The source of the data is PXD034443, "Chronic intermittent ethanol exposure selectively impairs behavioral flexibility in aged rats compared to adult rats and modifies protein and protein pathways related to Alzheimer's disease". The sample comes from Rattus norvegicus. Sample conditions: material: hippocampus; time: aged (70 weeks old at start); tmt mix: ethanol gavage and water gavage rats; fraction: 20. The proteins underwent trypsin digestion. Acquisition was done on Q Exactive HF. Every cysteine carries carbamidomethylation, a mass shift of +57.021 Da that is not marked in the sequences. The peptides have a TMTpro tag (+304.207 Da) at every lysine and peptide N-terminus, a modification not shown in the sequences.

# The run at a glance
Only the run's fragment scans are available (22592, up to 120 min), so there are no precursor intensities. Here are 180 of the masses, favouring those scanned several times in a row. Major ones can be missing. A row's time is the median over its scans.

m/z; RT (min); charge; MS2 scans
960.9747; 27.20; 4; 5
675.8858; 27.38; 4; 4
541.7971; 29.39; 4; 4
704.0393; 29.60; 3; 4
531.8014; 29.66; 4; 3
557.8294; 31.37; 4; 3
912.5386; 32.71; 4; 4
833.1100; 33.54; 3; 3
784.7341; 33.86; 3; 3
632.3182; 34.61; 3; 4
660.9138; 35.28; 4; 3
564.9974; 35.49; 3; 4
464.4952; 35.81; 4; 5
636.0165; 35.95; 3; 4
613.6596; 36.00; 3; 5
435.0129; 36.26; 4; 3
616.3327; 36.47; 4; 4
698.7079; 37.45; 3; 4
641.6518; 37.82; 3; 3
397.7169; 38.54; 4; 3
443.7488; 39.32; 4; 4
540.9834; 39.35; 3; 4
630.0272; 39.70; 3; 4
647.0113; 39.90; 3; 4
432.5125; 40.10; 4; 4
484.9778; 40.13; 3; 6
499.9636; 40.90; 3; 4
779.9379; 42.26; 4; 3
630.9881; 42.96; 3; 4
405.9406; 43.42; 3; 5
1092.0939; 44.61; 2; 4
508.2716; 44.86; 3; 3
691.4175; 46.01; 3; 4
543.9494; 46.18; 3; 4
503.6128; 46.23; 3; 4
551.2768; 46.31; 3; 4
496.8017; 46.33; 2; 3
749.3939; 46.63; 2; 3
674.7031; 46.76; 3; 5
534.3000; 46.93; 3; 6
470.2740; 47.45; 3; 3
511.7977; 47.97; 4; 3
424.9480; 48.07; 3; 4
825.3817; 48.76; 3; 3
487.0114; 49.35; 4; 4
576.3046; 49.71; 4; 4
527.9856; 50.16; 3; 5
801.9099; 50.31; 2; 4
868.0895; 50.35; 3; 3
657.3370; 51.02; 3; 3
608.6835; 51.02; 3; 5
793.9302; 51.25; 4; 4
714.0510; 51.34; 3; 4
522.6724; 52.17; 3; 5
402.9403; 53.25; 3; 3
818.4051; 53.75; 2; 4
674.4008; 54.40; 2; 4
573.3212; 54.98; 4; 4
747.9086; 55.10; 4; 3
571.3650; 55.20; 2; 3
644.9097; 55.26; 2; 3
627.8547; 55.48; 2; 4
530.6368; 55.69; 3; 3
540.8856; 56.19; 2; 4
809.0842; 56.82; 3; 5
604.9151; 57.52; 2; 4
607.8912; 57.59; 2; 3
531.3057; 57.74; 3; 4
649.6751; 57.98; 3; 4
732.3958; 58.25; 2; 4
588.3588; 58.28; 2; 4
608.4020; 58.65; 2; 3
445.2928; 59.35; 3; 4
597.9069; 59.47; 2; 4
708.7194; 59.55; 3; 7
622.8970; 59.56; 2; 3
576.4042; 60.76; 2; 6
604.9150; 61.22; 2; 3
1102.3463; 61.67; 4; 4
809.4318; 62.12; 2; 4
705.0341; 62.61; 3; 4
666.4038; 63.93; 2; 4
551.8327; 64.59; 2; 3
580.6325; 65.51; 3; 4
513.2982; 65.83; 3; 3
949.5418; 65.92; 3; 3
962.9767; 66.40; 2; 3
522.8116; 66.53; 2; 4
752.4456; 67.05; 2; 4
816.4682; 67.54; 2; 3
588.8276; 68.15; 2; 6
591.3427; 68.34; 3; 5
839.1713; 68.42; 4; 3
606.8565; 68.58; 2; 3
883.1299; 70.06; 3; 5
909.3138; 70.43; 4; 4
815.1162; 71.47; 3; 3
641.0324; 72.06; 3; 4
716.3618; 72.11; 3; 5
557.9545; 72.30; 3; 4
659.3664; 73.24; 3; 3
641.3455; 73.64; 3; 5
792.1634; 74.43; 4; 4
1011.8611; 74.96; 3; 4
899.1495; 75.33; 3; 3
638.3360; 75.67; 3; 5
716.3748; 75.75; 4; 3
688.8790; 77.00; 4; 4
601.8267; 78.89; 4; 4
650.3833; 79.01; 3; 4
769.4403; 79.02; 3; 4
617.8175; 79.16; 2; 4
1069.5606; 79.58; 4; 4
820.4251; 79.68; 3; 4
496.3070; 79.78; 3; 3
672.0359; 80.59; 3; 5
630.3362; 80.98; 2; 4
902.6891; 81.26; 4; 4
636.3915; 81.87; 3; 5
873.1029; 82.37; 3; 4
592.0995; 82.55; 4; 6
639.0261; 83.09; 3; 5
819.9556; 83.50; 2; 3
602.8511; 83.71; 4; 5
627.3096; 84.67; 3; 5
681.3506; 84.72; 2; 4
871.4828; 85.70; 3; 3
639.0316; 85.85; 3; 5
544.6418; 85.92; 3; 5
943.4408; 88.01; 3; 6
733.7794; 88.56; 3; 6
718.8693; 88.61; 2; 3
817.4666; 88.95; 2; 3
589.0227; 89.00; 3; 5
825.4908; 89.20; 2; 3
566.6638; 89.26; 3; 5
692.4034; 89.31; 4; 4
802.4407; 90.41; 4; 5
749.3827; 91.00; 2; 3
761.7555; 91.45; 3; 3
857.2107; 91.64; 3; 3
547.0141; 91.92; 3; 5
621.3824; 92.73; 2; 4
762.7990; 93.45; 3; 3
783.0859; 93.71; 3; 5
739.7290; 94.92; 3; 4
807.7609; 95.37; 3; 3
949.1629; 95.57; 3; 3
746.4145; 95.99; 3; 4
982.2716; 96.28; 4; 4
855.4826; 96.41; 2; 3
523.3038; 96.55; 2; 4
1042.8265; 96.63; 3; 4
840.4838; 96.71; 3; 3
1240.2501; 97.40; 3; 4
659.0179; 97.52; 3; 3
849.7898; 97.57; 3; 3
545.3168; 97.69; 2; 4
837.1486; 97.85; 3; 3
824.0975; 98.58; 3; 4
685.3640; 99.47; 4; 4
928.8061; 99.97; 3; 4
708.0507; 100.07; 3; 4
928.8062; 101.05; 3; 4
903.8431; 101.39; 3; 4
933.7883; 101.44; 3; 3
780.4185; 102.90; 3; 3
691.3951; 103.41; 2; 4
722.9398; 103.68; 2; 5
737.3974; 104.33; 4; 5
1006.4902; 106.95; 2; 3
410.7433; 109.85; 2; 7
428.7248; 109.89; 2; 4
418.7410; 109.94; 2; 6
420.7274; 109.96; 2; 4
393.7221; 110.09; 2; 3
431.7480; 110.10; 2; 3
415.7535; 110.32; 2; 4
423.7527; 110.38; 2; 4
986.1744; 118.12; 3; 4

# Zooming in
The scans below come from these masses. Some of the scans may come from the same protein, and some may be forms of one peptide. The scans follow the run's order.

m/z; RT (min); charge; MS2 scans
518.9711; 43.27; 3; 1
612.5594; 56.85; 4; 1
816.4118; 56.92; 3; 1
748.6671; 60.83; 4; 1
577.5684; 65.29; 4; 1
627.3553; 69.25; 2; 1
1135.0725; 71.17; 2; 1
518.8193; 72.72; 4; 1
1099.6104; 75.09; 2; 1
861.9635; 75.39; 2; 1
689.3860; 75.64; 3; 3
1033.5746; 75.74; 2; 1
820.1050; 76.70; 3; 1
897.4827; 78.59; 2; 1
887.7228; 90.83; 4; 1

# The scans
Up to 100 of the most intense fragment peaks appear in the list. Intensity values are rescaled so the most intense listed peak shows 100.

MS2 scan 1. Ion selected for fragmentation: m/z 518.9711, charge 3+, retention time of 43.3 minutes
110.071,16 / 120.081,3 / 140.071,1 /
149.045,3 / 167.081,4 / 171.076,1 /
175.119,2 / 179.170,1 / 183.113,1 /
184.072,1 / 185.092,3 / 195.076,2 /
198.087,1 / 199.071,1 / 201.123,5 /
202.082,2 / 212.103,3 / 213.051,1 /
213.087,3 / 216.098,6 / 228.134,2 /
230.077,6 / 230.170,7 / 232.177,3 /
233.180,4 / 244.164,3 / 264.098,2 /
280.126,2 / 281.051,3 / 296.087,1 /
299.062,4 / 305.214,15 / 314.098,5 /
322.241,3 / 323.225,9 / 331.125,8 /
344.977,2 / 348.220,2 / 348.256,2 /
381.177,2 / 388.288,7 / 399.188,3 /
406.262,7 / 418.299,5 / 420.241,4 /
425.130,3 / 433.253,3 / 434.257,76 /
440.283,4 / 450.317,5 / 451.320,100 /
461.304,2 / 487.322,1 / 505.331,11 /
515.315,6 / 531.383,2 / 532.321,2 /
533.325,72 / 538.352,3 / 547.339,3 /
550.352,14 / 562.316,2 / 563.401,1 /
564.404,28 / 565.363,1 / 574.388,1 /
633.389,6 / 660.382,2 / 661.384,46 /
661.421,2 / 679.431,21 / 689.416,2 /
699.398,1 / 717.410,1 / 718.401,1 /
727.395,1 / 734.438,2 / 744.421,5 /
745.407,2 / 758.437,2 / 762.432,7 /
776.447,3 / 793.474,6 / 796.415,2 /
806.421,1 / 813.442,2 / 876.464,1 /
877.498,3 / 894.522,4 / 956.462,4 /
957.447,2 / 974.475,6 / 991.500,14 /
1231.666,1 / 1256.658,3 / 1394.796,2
Marked peaks:
mz,ion
451.32,y1 +K
564.40,y2 +L
679.43,y3 +D
793.47,y4 +N
894.52,y5 +T
434.26,b1 +E
533.33,b2 +V
661.38,b3 +Q
762.43,b4 +T
991.50,b6 +ND
661.42,y3-H2O
776.45,y4-NH3
877.50,y5-NH3
515.32,b2-H2O
744.42,b4-H2O
745.41,b4-NH3
974.48,b6-NH3
406.26,a1
505.33,a2
633.39,a3
734.44,a4
198.09,internal-TN-H2O
202.08,internal-ND-CO
216.10,internal-TN
228.13,internal-VQ
230.08,internal-ND
331.13,internal-TND
305.21,whole tag
Peptide call: EVQTNDLK, probability 99%
From: Small ribosomal subunit protein eS1 (Cyld, Q6TXJ6)

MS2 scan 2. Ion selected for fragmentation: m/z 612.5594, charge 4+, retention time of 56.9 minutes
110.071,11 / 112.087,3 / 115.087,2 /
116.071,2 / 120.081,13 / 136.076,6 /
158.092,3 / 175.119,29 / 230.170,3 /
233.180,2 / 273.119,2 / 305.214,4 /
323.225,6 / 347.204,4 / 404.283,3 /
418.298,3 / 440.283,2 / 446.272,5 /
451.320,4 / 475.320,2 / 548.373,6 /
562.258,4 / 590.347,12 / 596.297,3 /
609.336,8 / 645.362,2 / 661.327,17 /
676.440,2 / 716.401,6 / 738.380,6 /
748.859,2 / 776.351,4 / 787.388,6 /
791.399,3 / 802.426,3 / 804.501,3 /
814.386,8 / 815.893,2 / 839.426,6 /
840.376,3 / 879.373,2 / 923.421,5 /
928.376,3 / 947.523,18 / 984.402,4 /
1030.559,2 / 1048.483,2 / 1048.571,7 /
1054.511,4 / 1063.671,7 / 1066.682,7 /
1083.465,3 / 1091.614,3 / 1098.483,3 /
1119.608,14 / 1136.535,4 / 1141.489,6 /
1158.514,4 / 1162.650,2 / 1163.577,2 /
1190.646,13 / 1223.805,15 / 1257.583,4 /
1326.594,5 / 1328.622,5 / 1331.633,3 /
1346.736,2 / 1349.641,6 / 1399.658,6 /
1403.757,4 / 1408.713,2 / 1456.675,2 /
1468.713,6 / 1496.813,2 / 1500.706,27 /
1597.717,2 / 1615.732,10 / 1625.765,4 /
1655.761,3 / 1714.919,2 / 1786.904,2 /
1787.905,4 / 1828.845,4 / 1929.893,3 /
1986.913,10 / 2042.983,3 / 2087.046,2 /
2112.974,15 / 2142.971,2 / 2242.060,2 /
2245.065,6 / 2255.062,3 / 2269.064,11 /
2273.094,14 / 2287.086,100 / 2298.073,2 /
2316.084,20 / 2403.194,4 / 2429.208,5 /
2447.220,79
Marked peaks: none made
Peptide call: none found

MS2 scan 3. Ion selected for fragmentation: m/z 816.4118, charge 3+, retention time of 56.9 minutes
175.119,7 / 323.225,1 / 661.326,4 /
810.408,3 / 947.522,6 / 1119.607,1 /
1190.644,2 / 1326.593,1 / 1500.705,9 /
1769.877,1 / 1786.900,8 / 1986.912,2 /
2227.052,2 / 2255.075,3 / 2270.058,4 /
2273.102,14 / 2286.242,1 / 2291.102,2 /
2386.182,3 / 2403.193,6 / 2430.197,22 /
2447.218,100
Marked peaks:
mz,ion
175.12,y1 +R
661.33,y6
1500.71,y15
1986.91,y21
947.52,b7
1119.61,b9 +TA
1190.64,b10 +A
1786.90,b16
2273.10,b21
1769.88,b16-NH3
810.41,p-H2O(3+)
2447.22,p
Peptide call: RGTGGVDTAAVGGVFDVSNADR + a sodium ion in place of a proton (+21.982 Da) (site open), probability 40%
From: Creatine kinase B-type (Ckb, P07335), if the peptide is right

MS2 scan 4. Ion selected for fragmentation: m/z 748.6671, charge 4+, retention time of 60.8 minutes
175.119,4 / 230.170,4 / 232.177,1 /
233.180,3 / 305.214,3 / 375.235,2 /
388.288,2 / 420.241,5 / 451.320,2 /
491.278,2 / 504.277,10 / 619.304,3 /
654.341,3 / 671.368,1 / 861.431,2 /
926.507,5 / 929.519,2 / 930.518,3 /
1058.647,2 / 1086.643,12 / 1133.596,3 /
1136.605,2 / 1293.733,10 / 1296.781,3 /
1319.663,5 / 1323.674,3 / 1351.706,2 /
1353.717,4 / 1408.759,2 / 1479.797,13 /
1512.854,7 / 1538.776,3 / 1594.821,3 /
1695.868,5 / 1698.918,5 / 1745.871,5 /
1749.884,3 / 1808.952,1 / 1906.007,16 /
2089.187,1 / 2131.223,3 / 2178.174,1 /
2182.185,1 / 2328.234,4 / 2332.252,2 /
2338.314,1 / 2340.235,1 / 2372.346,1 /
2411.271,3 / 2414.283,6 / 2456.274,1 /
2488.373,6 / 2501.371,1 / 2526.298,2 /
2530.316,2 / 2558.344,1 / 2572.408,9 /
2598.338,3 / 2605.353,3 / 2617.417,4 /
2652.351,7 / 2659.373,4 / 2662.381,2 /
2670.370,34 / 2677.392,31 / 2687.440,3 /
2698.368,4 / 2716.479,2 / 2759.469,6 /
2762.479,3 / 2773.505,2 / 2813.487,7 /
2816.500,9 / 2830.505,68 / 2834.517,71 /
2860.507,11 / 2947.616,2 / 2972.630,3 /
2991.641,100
Marked peaks:
mz,ion
175.12,y1 +R
375.24,y3 +VT
504.28,y4 +E
619.30,y5 +D
861.43,y7 +IE
1293.73,y8 +K
1408.76,y9 +D
1479.80,y10 +A
1594.82,y11 +D
1695.87,y12 +T
1808.95,y13 +I
1906.01,y14 +P
2338.31,y15 +K
2501.37,y16 +Y
2572.41,y17 +A
420.24,b1 +D
491.28,b2 +A
654.34,b3 +Y
1086.64,b4 +K
1296.78,b6 +PI
1512.85,b8 +TD
1698.92,b10 +AD
2131.22,b11 +K
2488.37,b14 +IED
2617.42,b15 +E
2716.48,b16 +V
1058.65,a4
2991.64,p
305.21,whole tag
Peptide call: DAYKPITDADKIEDEVTR, probability 99%
From: Dystonin (Dst, A0A8I5ZQD4)

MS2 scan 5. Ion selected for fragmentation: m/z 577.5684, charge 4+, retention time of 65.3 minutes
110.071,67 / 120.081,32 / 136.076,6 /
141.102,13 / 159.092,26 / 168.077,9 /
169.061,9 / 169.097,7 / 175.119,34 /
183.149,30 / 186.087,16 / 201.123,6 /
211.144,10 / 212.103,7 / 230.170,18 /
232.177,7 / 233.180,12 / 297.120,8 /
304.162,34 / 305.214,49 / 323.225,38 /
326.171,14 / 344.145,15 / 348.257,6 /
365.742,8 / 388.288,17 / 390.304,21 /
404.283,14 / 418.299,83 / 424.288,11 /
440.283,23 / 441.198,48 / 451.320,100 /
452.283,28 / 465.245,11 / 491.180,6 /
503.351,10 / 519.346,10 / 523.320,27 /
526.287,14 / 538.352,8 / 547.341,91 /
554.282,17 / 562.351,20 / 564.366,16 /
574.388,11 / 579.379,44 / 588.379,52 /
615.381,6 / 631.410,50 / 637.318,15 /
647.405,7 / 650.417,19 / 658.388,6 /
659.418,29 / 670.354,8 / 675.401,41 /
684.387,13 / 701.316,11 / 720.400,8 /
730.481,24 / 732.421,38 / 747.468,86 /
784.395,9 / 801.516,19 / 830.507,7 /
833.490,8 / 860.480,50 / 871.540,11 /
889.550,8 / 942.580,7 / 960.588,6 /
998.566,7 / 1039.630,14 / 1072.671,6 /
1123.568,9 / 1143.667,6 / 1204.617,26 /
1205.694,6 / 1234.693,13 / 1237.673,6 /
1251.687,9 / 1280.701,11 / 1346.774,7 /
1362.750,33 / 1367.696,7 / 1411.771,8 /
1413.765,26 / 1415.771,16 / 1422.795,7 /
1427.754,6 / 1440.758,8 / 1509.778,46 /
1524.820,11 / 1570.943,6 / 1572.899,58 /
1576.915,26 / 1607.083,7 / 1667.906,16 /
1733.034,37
Marked peaks:
mz,ion
451.32,y1 +K
579.38,y2 +Q
650.42,y3 +A
747.47,y4 +P
418.30,b1 +L
547.34,b2 +E
675.40,b3 +Q
732.42,b4 +G
860.48,b5 +Q
1413.77,b10
562.35,y2-NH3
830.51,y5-CH4SO
390.30,a1
519.35,a2
647.41,a3
326.17,internal-PID
344.15,internal-IDD
441.20,internal-PIDD
491.18,internal-DDLM[+15.9949]
554.28,internal-PIDDL
701.32,internal-PIDDLM[+15.9949]
305.21,whole tag
Peptide call: LEQGQPIDDLM[+15.9949]PAQK, probability 99%
From: Creatine kinase B-type (Ckb, P07335)

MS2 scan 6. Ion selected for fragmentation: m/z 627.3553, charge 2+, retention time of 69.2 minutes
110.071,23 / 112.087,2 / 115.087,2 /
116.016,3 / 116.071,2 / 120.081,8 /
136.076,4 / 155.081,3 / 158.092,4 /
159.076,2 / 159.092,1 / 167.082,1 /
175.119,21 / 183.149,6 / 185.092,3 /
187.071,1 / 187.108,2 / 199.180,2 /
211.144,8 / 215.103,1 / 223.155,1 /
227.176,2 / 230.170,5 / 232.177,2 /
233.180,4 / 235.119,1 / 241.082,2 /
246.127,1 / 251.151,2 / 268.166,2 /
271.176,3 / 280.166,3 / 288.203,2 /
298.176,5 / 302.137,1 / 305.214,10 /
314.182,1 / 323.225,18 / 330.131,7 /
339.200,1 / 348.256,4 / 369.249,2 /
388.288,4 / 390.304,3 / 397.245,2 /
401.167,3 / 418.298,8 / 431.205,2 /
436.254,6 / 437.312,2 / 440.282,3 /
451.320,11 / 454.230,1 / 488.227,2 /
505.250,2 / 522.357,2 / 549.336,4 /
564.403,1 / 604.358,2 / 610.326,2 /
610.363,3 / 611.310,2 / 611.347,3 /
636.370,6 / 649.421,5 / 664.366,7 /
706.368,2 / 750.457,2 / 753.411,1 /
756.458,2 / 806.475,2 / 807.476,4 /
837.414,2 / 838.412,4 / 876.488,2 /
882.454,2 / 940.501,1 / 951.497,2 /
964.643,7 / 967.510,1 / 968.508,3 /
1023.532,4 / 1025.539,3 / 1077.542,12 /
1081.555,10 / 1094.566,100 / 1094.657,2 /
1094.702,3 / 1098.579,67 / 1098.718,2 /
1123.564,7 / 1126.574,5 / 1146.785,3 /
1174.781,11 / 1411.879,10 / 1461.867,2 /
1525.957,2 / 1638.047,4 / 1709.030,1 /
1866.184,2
Marked peaks:
mz,ion
175.12,y1 +R
288.20,y2 +I
505.25,y4 +GC
418.30,b1 +L
549.34,b2 +M
636.37,b3 +S
806.48,b5 +LG
158.09,y1-NH3
271.18,y2-NH3
431.21,y3-NH3
488.23,y4-NH3
390.30,a1
112.09,Imm-R-NH3
305.21,whole tag
Peptide call: LMSLGCIR, probability 90%
From: Dystonin (Dst, A0A8I5ZQD4)

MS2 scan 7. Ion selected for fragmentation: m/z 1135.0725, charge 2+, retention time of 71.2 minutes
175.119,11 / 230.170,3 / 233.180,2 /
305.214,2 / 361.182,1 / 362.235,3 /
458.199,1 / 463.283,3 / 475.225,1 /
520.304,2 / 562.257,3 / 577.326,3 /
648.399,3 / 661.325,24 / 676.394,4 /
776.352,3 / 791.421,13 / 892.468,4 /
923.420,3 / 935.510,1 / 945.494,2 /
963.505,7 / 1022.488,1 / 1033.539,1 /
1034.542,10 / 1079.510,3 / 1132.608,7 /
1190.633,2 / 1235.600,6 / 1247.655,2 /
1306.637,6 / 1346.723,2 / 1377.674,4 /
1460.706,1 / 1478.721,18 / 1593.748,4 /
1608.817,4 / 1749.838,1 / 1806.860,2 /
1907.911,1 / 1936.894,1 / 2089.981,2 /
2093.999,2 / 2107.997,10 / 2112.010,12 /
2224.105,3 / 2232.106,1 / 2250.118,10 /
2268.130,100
Marked peaks:
mz,ion
175.12,y1 +R
361.18,y3 +AD
475.23,y4 +N
562.26,y5 +S
661.33,y6 +V
776.35,y7 +D
923.42,y8 +F
1022.49,y9 +V
1079.51,y10 +G
1235.60,y12 +VG
1306.64,y13 +A
1377.67,y14 +A
1478.72,y15 +T
1593.75,y16 +D
1749.84,y18 +GV
1806.86,y19 +G
1907.91,y20 +T
362.24,b1 +G
463.28,b2 +T
520.30,b3 +G
577.33,b4 +G
676.39,b5 +V
791.42,b6 +D
892.47,b7 +T
963.51,b8 +A
1034.54,b9 +A
1190.63,b11 +VG
1247.66,b12 +G
1346.72,b13 +V
1608.82,b15 +FD
458.20,y4-NH3
1460.71,y15-H2O
945.49,b8-H2O
648.40,a5
935.51,a8
305.21,whole tag
Peptide call: GTGGVDTAAVGGVFDVSNADR, probability 99%
From: Creatine kinase B-type (Ckb, P07335)

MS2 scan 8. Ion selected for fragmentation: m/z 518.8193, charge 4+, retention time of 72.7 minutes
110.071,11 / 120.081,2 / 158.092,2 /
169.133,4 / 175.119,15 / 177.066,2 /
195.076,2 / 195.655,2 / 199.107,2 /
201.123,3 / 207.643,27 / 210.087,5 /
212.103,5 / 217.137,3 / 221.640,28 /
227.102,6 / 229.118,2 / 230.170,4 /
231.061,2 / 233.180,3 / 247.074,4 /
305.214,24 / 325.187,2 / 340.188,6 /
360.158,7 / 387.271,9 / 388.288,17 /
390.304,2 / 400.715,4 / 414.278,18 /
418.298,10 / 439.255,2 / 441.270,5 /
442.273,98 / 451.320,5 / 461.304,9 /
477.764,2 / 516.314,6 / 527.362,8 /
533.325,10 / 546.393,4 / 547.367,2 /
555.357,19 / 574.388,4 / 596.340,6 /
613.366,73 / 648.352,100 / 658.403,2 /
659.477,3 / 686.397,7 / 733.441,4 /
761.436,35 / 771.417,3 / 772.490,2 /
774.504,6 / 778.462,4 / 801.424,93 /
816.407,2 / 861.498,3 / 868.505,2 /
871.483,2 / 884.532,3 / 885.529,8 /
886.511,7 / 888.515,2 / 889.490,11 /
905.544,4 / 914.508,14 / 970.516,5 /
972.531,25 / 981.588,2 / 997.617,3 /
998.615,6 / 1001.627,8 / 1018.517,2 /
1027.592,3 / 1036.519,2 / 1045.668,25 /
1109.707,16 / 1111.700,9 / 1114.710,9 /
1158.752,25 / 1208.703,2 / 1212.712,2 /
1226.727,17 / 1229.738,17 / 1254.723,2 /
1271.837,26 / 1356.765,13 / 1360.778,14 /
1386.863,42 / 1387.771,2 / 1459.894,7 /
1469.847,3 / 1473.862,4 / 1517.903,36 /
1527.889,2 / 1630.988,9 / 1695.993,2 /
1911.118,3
Marked peaks:
mz,ion
175.12,y1 +R
387.27,y3 +LV
516.31,y4 +E
613.37,y5 +P
1045.67,y6 +K
1158.75,y7 +L
1271.84,y8 +L
1386.86,y9 +D
1517.90,y10 +M
1630.99,y11 +L
442.27,b1 +H
221.64,b1(2+)
555.36,b2 +L
686.40,b3 +M
801.42,b4 +D
914.51,b5 +L
1027.59,b6 +L
1459.89,b7 +K
158.09,y1-NH3
596.34,y5-NH3
414.28,a1
527.36,a2
658.40,a3
886.51,a5
199.11,internal-PE-CO
201.12,internal-DL-CO
227.10,internal-PE
229.12,internal-DL
247.07,internal-MD
340.19,internal-PEL
360.16,internal-LMD
439.26,internal-PELV
546.39,internal-LK
659.48,internal-LLK
772.49,internal-LKPE
774.50,internal-DLLK
110.07,Imm-H
305.21,whole tag
Peptide call: HLMDLLKPELVR, probability 99%
From: Tubulin gamma complex component 3 (Tubgcp3, A0A8I6GLP6)

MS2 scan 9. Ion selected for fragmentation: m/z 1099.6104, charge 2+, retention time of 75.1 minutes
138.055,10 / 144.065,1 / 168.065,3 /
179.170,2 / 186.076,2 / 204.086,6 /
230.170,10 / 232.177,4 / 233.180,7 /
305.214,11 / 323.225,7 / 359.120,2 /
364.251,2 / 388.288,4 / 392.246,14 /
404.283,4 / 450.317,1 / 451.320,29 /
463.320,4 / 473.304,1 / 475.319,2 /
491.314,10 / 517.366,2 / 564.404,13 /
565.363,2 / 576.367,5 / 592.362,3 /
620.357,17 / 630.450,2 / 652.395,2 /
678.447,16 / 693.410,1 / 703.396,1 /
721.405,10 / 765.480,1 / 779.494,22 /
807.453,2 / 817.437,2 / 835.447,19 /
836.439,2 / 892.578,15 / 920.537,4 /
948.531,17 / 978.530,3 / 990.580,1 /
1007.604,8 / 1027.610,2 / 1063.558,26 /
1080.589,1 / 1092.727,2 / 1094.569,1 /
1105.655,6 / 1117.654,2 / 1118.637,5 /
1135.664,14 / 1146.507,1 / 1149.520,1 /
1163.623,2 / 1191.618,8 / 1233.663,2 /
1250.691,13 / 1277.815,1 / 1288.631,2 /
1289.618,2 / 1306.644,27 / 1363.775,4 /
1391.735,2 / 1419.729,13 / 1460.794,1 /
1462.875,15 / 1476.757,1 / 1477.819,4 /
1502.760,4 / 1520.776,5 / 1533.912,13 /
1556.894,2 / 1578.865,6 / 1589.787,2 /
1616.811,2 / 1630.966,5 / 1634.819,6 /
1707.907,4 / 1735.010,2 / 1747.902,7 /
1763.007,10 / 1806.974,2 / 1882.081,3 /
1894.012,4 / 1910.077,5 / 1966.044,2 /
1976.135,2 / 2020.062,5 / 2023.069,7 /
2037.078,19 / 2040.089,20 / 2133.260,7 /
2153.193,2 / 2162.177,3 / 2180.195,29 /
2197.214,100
Marked peaks:
mz,ion
451.32,y1 +K
564.40,y2 +L
678.45,y3 +N
779.49,y4 +T
892.58,y5 +I
1007.60,y6 +D
1135.66,y7 +Q
1250.69,y8 +D
1363.78,y9 +I
1477.82,y10 +N
1578.87,y11 +T
1707.91,y12 +E
1806.97,y13 +V
392.25,b1 +S
491.31,b2 +V
620.36,b3 +E
721.41,b4 +T
835.45,b5 +N
948.53,b6 +I
1063.56,b7 +D
1191.62,b8 +Q
1306.64,b9 +D
1419.73,b10 +I
1520.78,b11 +T
1634.82,b12 +N
1747.90,b13 +L
990.58,y6-NH3
1117.65,y7-H2O
1118.64,y7-NH3
1233.66,y8-NH3
1460.79,y10-NH3
473.30,b2-H2O
703.40,b4-H2O
817.44,b5-H2O
1288.63,b9-H2O
1289.62,b9-NH3
1502.76,b11-H2O
1616.81,b12-H2O
364.25,a1
463.32,a2
592.36,a3
693.41,a4
807.45,a5
920.54,a6
1163.62,a8
1391.74,a10
359.12,internal-DQD
305.21,whole tag
Peptide call: SVETNIDQDITNLK, probability 99%
From: Dystonin (Dst, A0A8I5ZQD4)

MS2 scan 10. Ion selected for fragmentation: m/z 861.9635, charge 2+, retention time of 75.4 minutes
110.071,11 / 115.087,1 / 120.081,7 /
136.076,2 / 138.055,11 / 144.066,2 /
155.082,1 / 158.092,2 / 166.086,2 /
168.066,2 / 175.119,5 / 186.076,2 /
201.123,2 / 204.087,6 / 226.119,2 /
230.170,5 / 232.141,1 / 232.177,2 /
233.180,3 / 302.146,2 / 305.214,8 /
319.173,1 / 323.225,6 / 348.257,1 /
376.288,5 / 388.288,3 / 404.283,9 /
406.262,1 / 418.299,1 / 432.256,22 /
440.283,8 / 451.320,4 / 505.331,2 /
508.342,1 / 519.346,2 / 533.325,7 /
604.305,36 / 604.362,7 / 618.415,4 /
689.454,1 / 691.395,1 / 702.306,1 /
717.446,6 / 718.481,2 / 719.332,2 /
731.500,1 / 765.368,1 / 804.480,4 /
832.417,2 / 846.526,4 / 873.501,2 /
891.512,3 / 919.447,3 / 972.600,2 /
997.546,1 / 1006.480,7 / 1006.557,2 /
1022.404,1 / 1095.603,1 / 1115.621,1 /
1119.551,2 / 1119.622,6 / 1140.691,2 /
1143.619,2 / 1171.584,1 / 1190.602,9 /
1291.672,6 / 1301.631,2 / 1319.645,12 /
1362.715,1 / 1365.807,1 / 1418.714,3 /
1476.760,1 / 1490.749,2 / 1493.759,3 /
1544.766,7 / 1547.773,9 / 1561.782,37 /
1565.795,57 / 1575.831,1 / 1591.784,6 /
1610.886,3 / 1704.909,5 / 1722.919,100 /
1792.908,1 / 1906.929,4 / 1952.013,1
Marked peaks:
mz,ion
175.12,y1 +R
232.14,y2 +G
319.17,y3 +S
432.26,y4 +L
604.31,y6 +GD
719.33,y7 +D
832.42,y8 +L
919.45,y9 +S
1006.48,y10 +S
1190.60,y12 +AL
1319.65,y13 +E
404.28,b1 +V
533.33,b2 +E
604.36,b3 +A
717.45,b4 +L
804.48,b5 +S
891.51,b6 +S
1119.62,b8 +LD
1291.67,b10 +GD
158.09,y1-NH3
302.15,y3-NH3
702.31,y7-NH3
1301.63,y13-H2O
873.50,b6-H2O
376.29,a1
505.33,a2
689.45,a4
1722.92,p
305.21,whole tag
Peptide call: VEALSSLDGDLSGR, probability 99%
From: Creatine kinase B-type (Ckb, P07335)

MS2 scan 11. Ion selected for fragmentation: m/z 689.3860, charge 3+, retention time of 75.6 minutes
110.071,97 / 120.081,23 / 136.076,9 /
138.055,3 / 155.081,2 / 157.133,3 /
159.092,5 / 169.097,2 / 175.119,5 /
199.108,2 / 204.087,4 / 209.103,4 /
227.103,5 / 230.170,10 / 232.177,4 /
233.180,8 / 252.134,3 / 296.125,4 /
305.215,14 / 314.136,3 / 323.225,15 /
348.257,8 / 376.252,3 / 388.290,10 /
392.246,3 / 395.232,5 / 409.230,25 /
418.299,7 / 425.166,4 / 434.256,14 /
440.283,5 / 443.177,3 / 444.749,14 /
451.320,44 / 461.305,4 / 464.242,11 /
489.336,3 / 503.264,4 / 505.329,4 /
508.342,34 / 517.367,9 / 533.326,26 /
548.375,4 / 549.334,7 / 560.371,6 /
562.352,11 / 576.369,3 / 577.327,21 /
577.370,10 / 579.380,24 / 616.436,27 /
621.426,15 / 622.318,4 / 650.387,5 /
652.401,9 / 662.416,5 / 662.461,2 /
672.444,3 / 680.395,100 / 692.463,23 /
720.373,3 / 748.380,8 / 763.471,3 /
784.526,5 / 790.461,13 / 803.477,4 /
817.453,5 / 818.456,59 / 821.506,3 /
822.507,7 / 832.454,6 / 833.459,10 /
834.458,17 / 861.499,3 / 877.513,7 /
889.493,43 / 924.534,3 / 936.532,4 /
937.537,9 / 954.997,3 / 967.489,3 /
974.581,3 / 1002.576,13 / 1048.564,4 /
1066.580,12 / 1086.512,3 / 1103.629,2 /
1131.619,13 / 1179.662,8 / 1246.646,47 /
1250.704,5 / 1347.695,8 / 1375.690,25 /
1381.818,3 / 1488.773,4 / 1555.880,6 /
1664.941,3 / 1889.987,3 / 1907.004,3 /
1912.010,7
Marked peaks:
mz,ion
451.32,y1 +K
579.38,y2 +Q
692.46,y3 +L
821.51,y4 +E
936.53,y5 +D
434.26,b1 +E
533.33,b2 +V
680.40,b3 +F
817.45,b4 +H
409.23,b4(2+)
444.75,b5(2+) +A
562.35,y2-NH3
505.33,a2
652.40,a3
110.07,Imm-H
120.08,Imm-F
305.22,whole tag
Peptide call: EVFHALEDELQK, probability 99%
From: Dystonin (Dst, A0A8I5ZQD4)

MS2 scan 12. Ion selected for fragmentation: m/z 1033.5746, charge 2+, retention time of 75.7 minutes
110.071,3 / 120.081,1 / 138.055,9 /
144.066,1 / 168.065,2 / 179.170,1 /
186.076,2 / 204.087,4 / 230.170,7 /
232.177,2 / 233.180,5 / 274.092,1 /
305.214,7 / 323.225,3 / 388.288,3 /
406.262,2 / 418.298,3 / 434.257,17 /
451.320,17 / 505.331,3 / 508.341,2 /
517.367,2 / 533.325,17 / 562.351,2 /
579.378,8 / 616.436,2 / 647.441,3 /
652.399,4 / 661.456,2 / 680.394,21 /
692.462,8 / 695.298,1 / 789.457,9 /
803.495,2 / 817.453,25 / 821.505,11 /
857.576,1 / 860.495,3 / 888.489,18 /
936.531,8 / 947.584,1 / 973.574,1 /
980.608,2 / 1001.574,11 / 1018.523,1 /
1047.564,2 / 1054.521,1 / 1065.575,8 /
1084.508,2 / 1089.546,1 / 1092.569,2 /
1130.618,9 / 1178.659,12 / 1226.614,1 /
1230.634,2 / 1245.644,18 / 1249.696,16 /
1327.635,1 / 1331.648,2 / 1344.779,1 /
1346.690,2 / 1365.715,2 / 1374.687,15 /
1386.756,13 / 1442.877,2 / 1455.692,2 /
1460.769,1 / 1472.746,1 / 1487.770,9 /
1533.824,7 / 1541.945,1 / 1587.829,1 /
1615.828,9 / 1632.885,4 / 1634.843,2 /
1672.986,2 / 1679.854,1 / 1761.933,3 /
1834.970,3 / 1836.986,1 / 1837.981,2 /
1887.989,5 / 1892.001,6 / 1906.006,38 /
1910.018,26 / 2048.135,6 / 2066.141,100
Same neutral mass as scan 11, in a different charge state and at about the same time. Shared peaks include that scan's b2, b3, b4, y1, y2, y3, y4 and y5.
Marked peaks:
mz,ion
451.32,y1 +K
579.38,y2 +Q
692.46,y3 +L
821.51,y4 +E
936.53,y5 +D
1065.58,y6 +E
1178.66,y7 +L
1249.70,y8 +A
1386.76,y9 +H
1533.82,y10 +F
1632.89,y11 +V
434.26,b1 +E
533.33,b2 +V
680.39,b3 +F
817.45,b4 +H
888.49,b5 +A
1001.57,b6 +L
1130.62,b7 +E
1245.64,b8 +D
1374.69,b9 +E
1487.77,b10 +L
1615.83,b11 +Q
562.35,y2-NH3
803.50,y4-H2O
1047.56,y6-H2O
406.26,a1
505.33,a2
652.40,a3
789.46,a4
860.50,a5
973.57,a6
1346.69,a9
1587.83,a11
2066.14,p
110.07,Imm-H
120.08,Imm-F
305.21,whole tag
Peptide call: EVFHALEDELQK, probability 99%
From: Dystonin (Dst, A0A8I5ZQD4)

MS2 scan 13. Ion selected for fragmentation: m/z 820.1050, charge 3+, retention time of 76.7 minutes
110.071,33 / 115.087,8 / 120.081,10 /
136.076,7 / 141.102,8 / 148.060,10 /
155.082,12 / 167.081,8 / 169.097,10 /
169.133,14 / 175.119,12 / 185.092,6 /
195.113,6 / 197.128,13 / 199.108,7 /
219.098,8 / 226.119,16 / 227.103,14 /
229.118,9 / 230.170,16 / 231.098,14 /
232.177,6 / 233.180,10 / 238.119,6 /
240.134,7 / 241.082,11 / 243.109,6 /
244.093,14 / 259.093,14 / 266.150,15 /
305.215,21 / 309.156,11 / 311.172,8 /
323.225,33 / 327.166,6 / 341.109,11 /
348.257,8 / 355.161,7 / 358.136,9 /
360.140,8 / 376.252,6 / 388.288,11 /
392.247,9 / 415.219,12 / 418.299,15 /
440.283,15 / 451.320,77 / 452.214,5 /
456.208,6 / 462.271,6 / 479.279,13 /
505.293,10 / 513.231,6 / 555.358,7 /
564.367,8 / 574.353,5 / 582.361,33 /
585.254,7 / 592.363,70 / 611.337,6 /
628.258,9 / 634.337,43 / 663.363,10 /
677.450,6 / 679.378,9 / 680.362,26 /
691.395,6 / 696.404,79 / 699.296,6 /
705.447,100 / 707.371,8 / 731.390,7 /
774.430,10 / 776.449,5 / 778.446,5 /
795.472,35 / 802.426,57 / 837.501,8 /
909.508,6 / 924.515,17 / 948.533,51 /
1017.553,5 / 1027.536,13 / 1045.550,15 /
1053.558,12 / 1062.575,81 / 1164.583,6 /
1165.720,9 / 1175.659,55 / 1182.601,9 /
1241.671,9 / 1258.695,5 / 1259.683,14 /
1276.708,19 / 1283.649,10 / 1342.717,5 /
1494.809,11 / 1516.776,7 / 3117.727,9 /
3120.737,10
Marked peaks:
mz,ion
451.32,y1 +K
582.36,y2 +M
696.40,y3 +N
795.47,y4 +V
924.52,y5 +E
1053.56,y6 +E
1182.60,y7 +E
1283.65,y8 +T
392.25,b1 +S
479.28,b2 +S
592.36,b3 +L
705.45,b4 +L
948.53,b6 +DQ
1062.58,b7 +N
1175.66,b8 +L
1276.71,b9 +T
679.38,y3-NH3
778.45,y4-NH3
1164.58,y7-H2O
574.35,b3-H2O
1045.55,b7-NH3
1258.70,b9-H2O
1259.68,b9-NH3
1516.78,b11-H2O
564.37,a3
677.45,a4
229.12,internal-LD
231.10,internal-TE
241.08,internal-EE-H2O
243.11,internal-QN
244.09,internal-DQ
259.09,internal-EE
358.14,internal-DQN
360.14,internal-TEE
305.22,whole tag
Peptide call: SSLLDQNLTEEEVNMK, probability 99%
From: Dystonin (Dst, A0A8I5ZQD4)

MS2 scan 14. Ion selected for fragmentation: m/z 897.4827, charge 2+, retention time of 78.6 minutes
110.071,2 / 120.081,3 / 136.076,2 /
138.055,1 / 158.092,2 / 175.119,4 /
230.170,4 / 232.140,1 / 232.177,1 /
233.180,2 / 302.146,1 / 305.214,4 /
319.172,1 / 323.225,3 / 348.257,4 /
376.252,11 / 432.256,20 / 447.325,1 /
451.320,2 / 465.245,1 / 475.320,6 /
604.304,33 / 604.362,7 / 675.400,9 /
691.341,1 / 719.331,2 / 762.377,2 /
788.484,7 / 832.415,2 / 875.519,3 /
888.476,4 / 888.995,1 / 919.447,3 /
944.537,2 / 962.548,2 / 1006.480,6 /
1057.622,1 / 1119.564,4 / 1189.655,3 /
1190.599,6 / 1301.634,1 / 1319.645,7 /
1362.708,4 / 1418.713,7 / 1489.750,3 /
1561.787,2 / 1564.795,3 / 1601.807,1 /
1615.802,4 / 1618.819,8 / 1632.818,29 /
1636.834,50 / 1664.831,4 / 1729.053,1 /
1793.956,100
Relative to scan 10, this peptide measures about 71.04 Da heavier. The peaks in common include scan 10's y4, y6, y7, y8, y9, y10, y12 and y13. Shifted by that mass: scan 10's b1 to 475.32 (b2 here), b2 to 604.36 (b3 here), b3 to 675.40 (b4 here), b4 to 788.48 (b5 here), b5 to 875.52 (b6 here).
Marked peaks:
mz,ion
175.12,y1 +R
232.14,y2 +G
319.17,y3 +S
432.26,y4 +L
604.30,y6 +GD
719.33,y7 +D
832.42,y8 +L
919.45,y9 +S
1006.48,y10 +S
1119.56,y11 +L
1190.60,y12 +A
1319.65,y13 +E
1418.71,y14 +V
376.25,b1 +A
475.32,b2 +V
604.36,b3 +E
675.40,b4 +A
788.48,b5 +L
875.52,b6 +S
962.55,b7 +S
1362.71,b11
158.09,y1-NH3
302.15,y3-NH3
1301.63,y13-H2O
944.54,b7-H2O
1057.62,b8-H2O
348.26,a1
447.33,a2
888.48,p-H2O(2+)
1793.96,p
305.21,whole tag
Peptide call: AVEALSSLDGDLSGR, probability 99%
From: Creatine kinase B-type (Ckb, P07335)

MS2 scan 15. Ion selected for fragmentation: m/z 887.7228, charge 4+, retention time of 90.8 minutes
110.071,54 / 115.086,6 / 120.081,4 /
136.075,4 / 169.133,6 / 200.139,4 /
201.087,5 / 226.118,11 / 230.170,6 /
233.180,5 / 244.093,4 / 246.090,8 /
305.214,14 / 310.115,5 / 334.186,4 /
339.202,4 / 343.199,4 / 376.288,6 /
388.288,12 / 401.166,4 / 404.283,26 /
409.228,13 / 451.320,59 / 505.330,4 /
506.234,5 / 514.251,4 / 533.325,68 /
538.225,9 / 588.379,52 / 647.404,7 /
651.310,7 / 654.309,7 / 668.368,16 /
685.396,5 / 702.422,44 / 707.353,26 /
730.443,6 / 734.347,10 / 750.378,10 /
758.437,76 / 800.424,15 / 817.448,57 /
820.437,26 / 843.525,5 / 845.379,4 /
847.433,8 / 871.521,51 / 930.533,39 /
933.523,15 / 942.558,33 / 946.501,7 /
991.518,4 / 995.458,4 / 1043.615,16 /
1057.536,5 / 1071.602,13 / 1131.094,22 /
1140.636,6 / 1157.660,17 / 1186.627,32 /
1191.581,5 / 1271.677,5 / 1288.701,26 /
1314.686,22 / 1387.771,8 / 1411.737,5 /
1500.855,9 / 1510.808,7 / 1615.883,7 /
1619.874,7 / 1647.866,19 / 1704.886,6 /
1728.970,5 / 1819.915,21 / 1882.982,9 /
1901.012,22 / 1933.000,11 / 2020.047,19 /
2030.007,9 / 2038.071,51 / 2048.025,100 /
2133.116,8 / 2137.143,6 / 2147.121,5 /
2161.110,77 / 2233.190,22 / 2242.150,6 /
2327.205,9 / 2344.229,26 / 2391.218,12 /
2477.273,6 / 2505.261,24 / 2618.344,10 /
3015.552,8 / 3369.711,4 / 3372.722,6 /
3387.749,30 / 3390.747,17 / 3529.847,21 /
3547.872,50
Marked peaks:
mz,ion
451.32,y1 +K
588.38,y2 +H
702.42,y3 +N
817.45,y4 +D
409.23,y4(2+)
930.53,y5 +I
1043.62,y6 +L
1157.66,y7 +N
1288.70,y8 +M
1387.77,y9 +V
1500.86,y10 +L
1615.88,y11 +D
1728.97,y12 +I
1901.01,y14 +GD
2038.07,y15 +H
2137.14,y16 +V
2477.27,y19 +DQP
3015.55,y24
404.28,b1 +V
533.33,b2 +E
758.44,b4 +PQ
871.52,b5 +L
942.56,b6 +A
1071.60,b7 +E
1186.63,b8 +D
1314.69,b9 +Q
1411.74,b10 +P
1510.81,b11 +V
1647.87,b12 +H
1704.89,b13 +G
1819.92,b14 +D
1933.00,b15 +I
2048.03,b16 +D
2161.11,b17 +L
2391.22,b19 +VM
2505.26,b20 +N
2618.34,b21 +L
685.40,y3-NH3
343.20,y3-NH3(2+)
800.42,y4-NH3
1140.64,y7-NH3
1271.68,y8-NH3
2020.05,y15-H2O
2344.23,y18-H2O
2030.01,b16-H2O
2242.15,b18-H2O
376.29,a1
505.33,a2
730.44,a4
843.53,a5
1619.87,a12
2133.12,a17
3547.87,p
201.09,internal-AE
226.12,internal-PQ
244.09,internal-DQ
246.09,internal-MN
310.12,internal-HGD
334.19,internal-PVH
339.20,internal-PQL
401.17,internal-GDID
506.23,internal-PVHGD
654.31,internal-PQLAED
110.07,Imm-H
305.21,whole tag
Peptide call: VEPQLAEDQPVHGDIDLVMNLIDNHK, probability 99%
From: Dystonin (Dst, A0A8I5ZQD4)

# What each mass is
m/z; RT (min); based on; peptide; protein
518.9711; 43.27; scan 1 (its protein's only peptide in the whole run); EVQTNDLK; Cyld (rests on one peptide)
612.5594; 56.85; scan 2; unlabelled; -
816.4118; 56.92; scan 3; RGTGGVDTAAVGGVFDVSNADR with a sodium ion in place of a proton (+21.982 Da) (unlocalised) (only a guess); Ckb, if the peptide is right
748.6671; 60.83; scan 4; DAYKPITDADKIEDEVTR; Dst
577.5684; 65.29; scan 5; LEQGQPIDDLM[+15.9949]PAQK; Ckb
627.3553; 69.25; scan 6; LMSLGCIR; Dst
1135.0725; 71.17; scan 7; GTGGVDTAAVGGVFDVSNADR; Ckb
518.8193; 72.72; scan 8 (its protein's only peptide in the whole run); HLMDLLKPELVR; Tubgcp3 (rests on one peptide)
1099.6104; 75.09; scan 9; SVETNIDQDITNLK; Dst
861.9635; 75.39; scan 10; VEALSSLDGDLSGR; Ckb
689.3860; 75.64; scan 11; EVFHALEDELQK; Dst
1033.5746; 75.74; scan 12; EVFHALEDELQK; Dst
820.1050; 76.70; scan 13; SSLLDQNLTEEEVNMK; Dst
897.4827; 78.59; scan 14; AVEALSSLDGDLSGR; Ckb
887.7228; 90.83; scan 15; VEPQLAEDQPVHGDIDLVMNLIDNHK; Dst

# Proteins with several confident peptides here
- Scans 4, 6, 9, 11, 12, 13 and 15: 6 peptides of Dystonin (Dst, A0A8I5ZQD4). These scans cover residues 769-784, 1404-1415, 5944-5951, 6653-6666, 6926-6951 and 7360-7377 of its 7701 residues.
- Scans 5, 7, 10 and 14: 4 peptides of Creatine kinase B-type (Ckb, P07335). These scans cover residues 158-172, 321-341 and 367-381 of its 381 residues. Scan 3 may belong here too.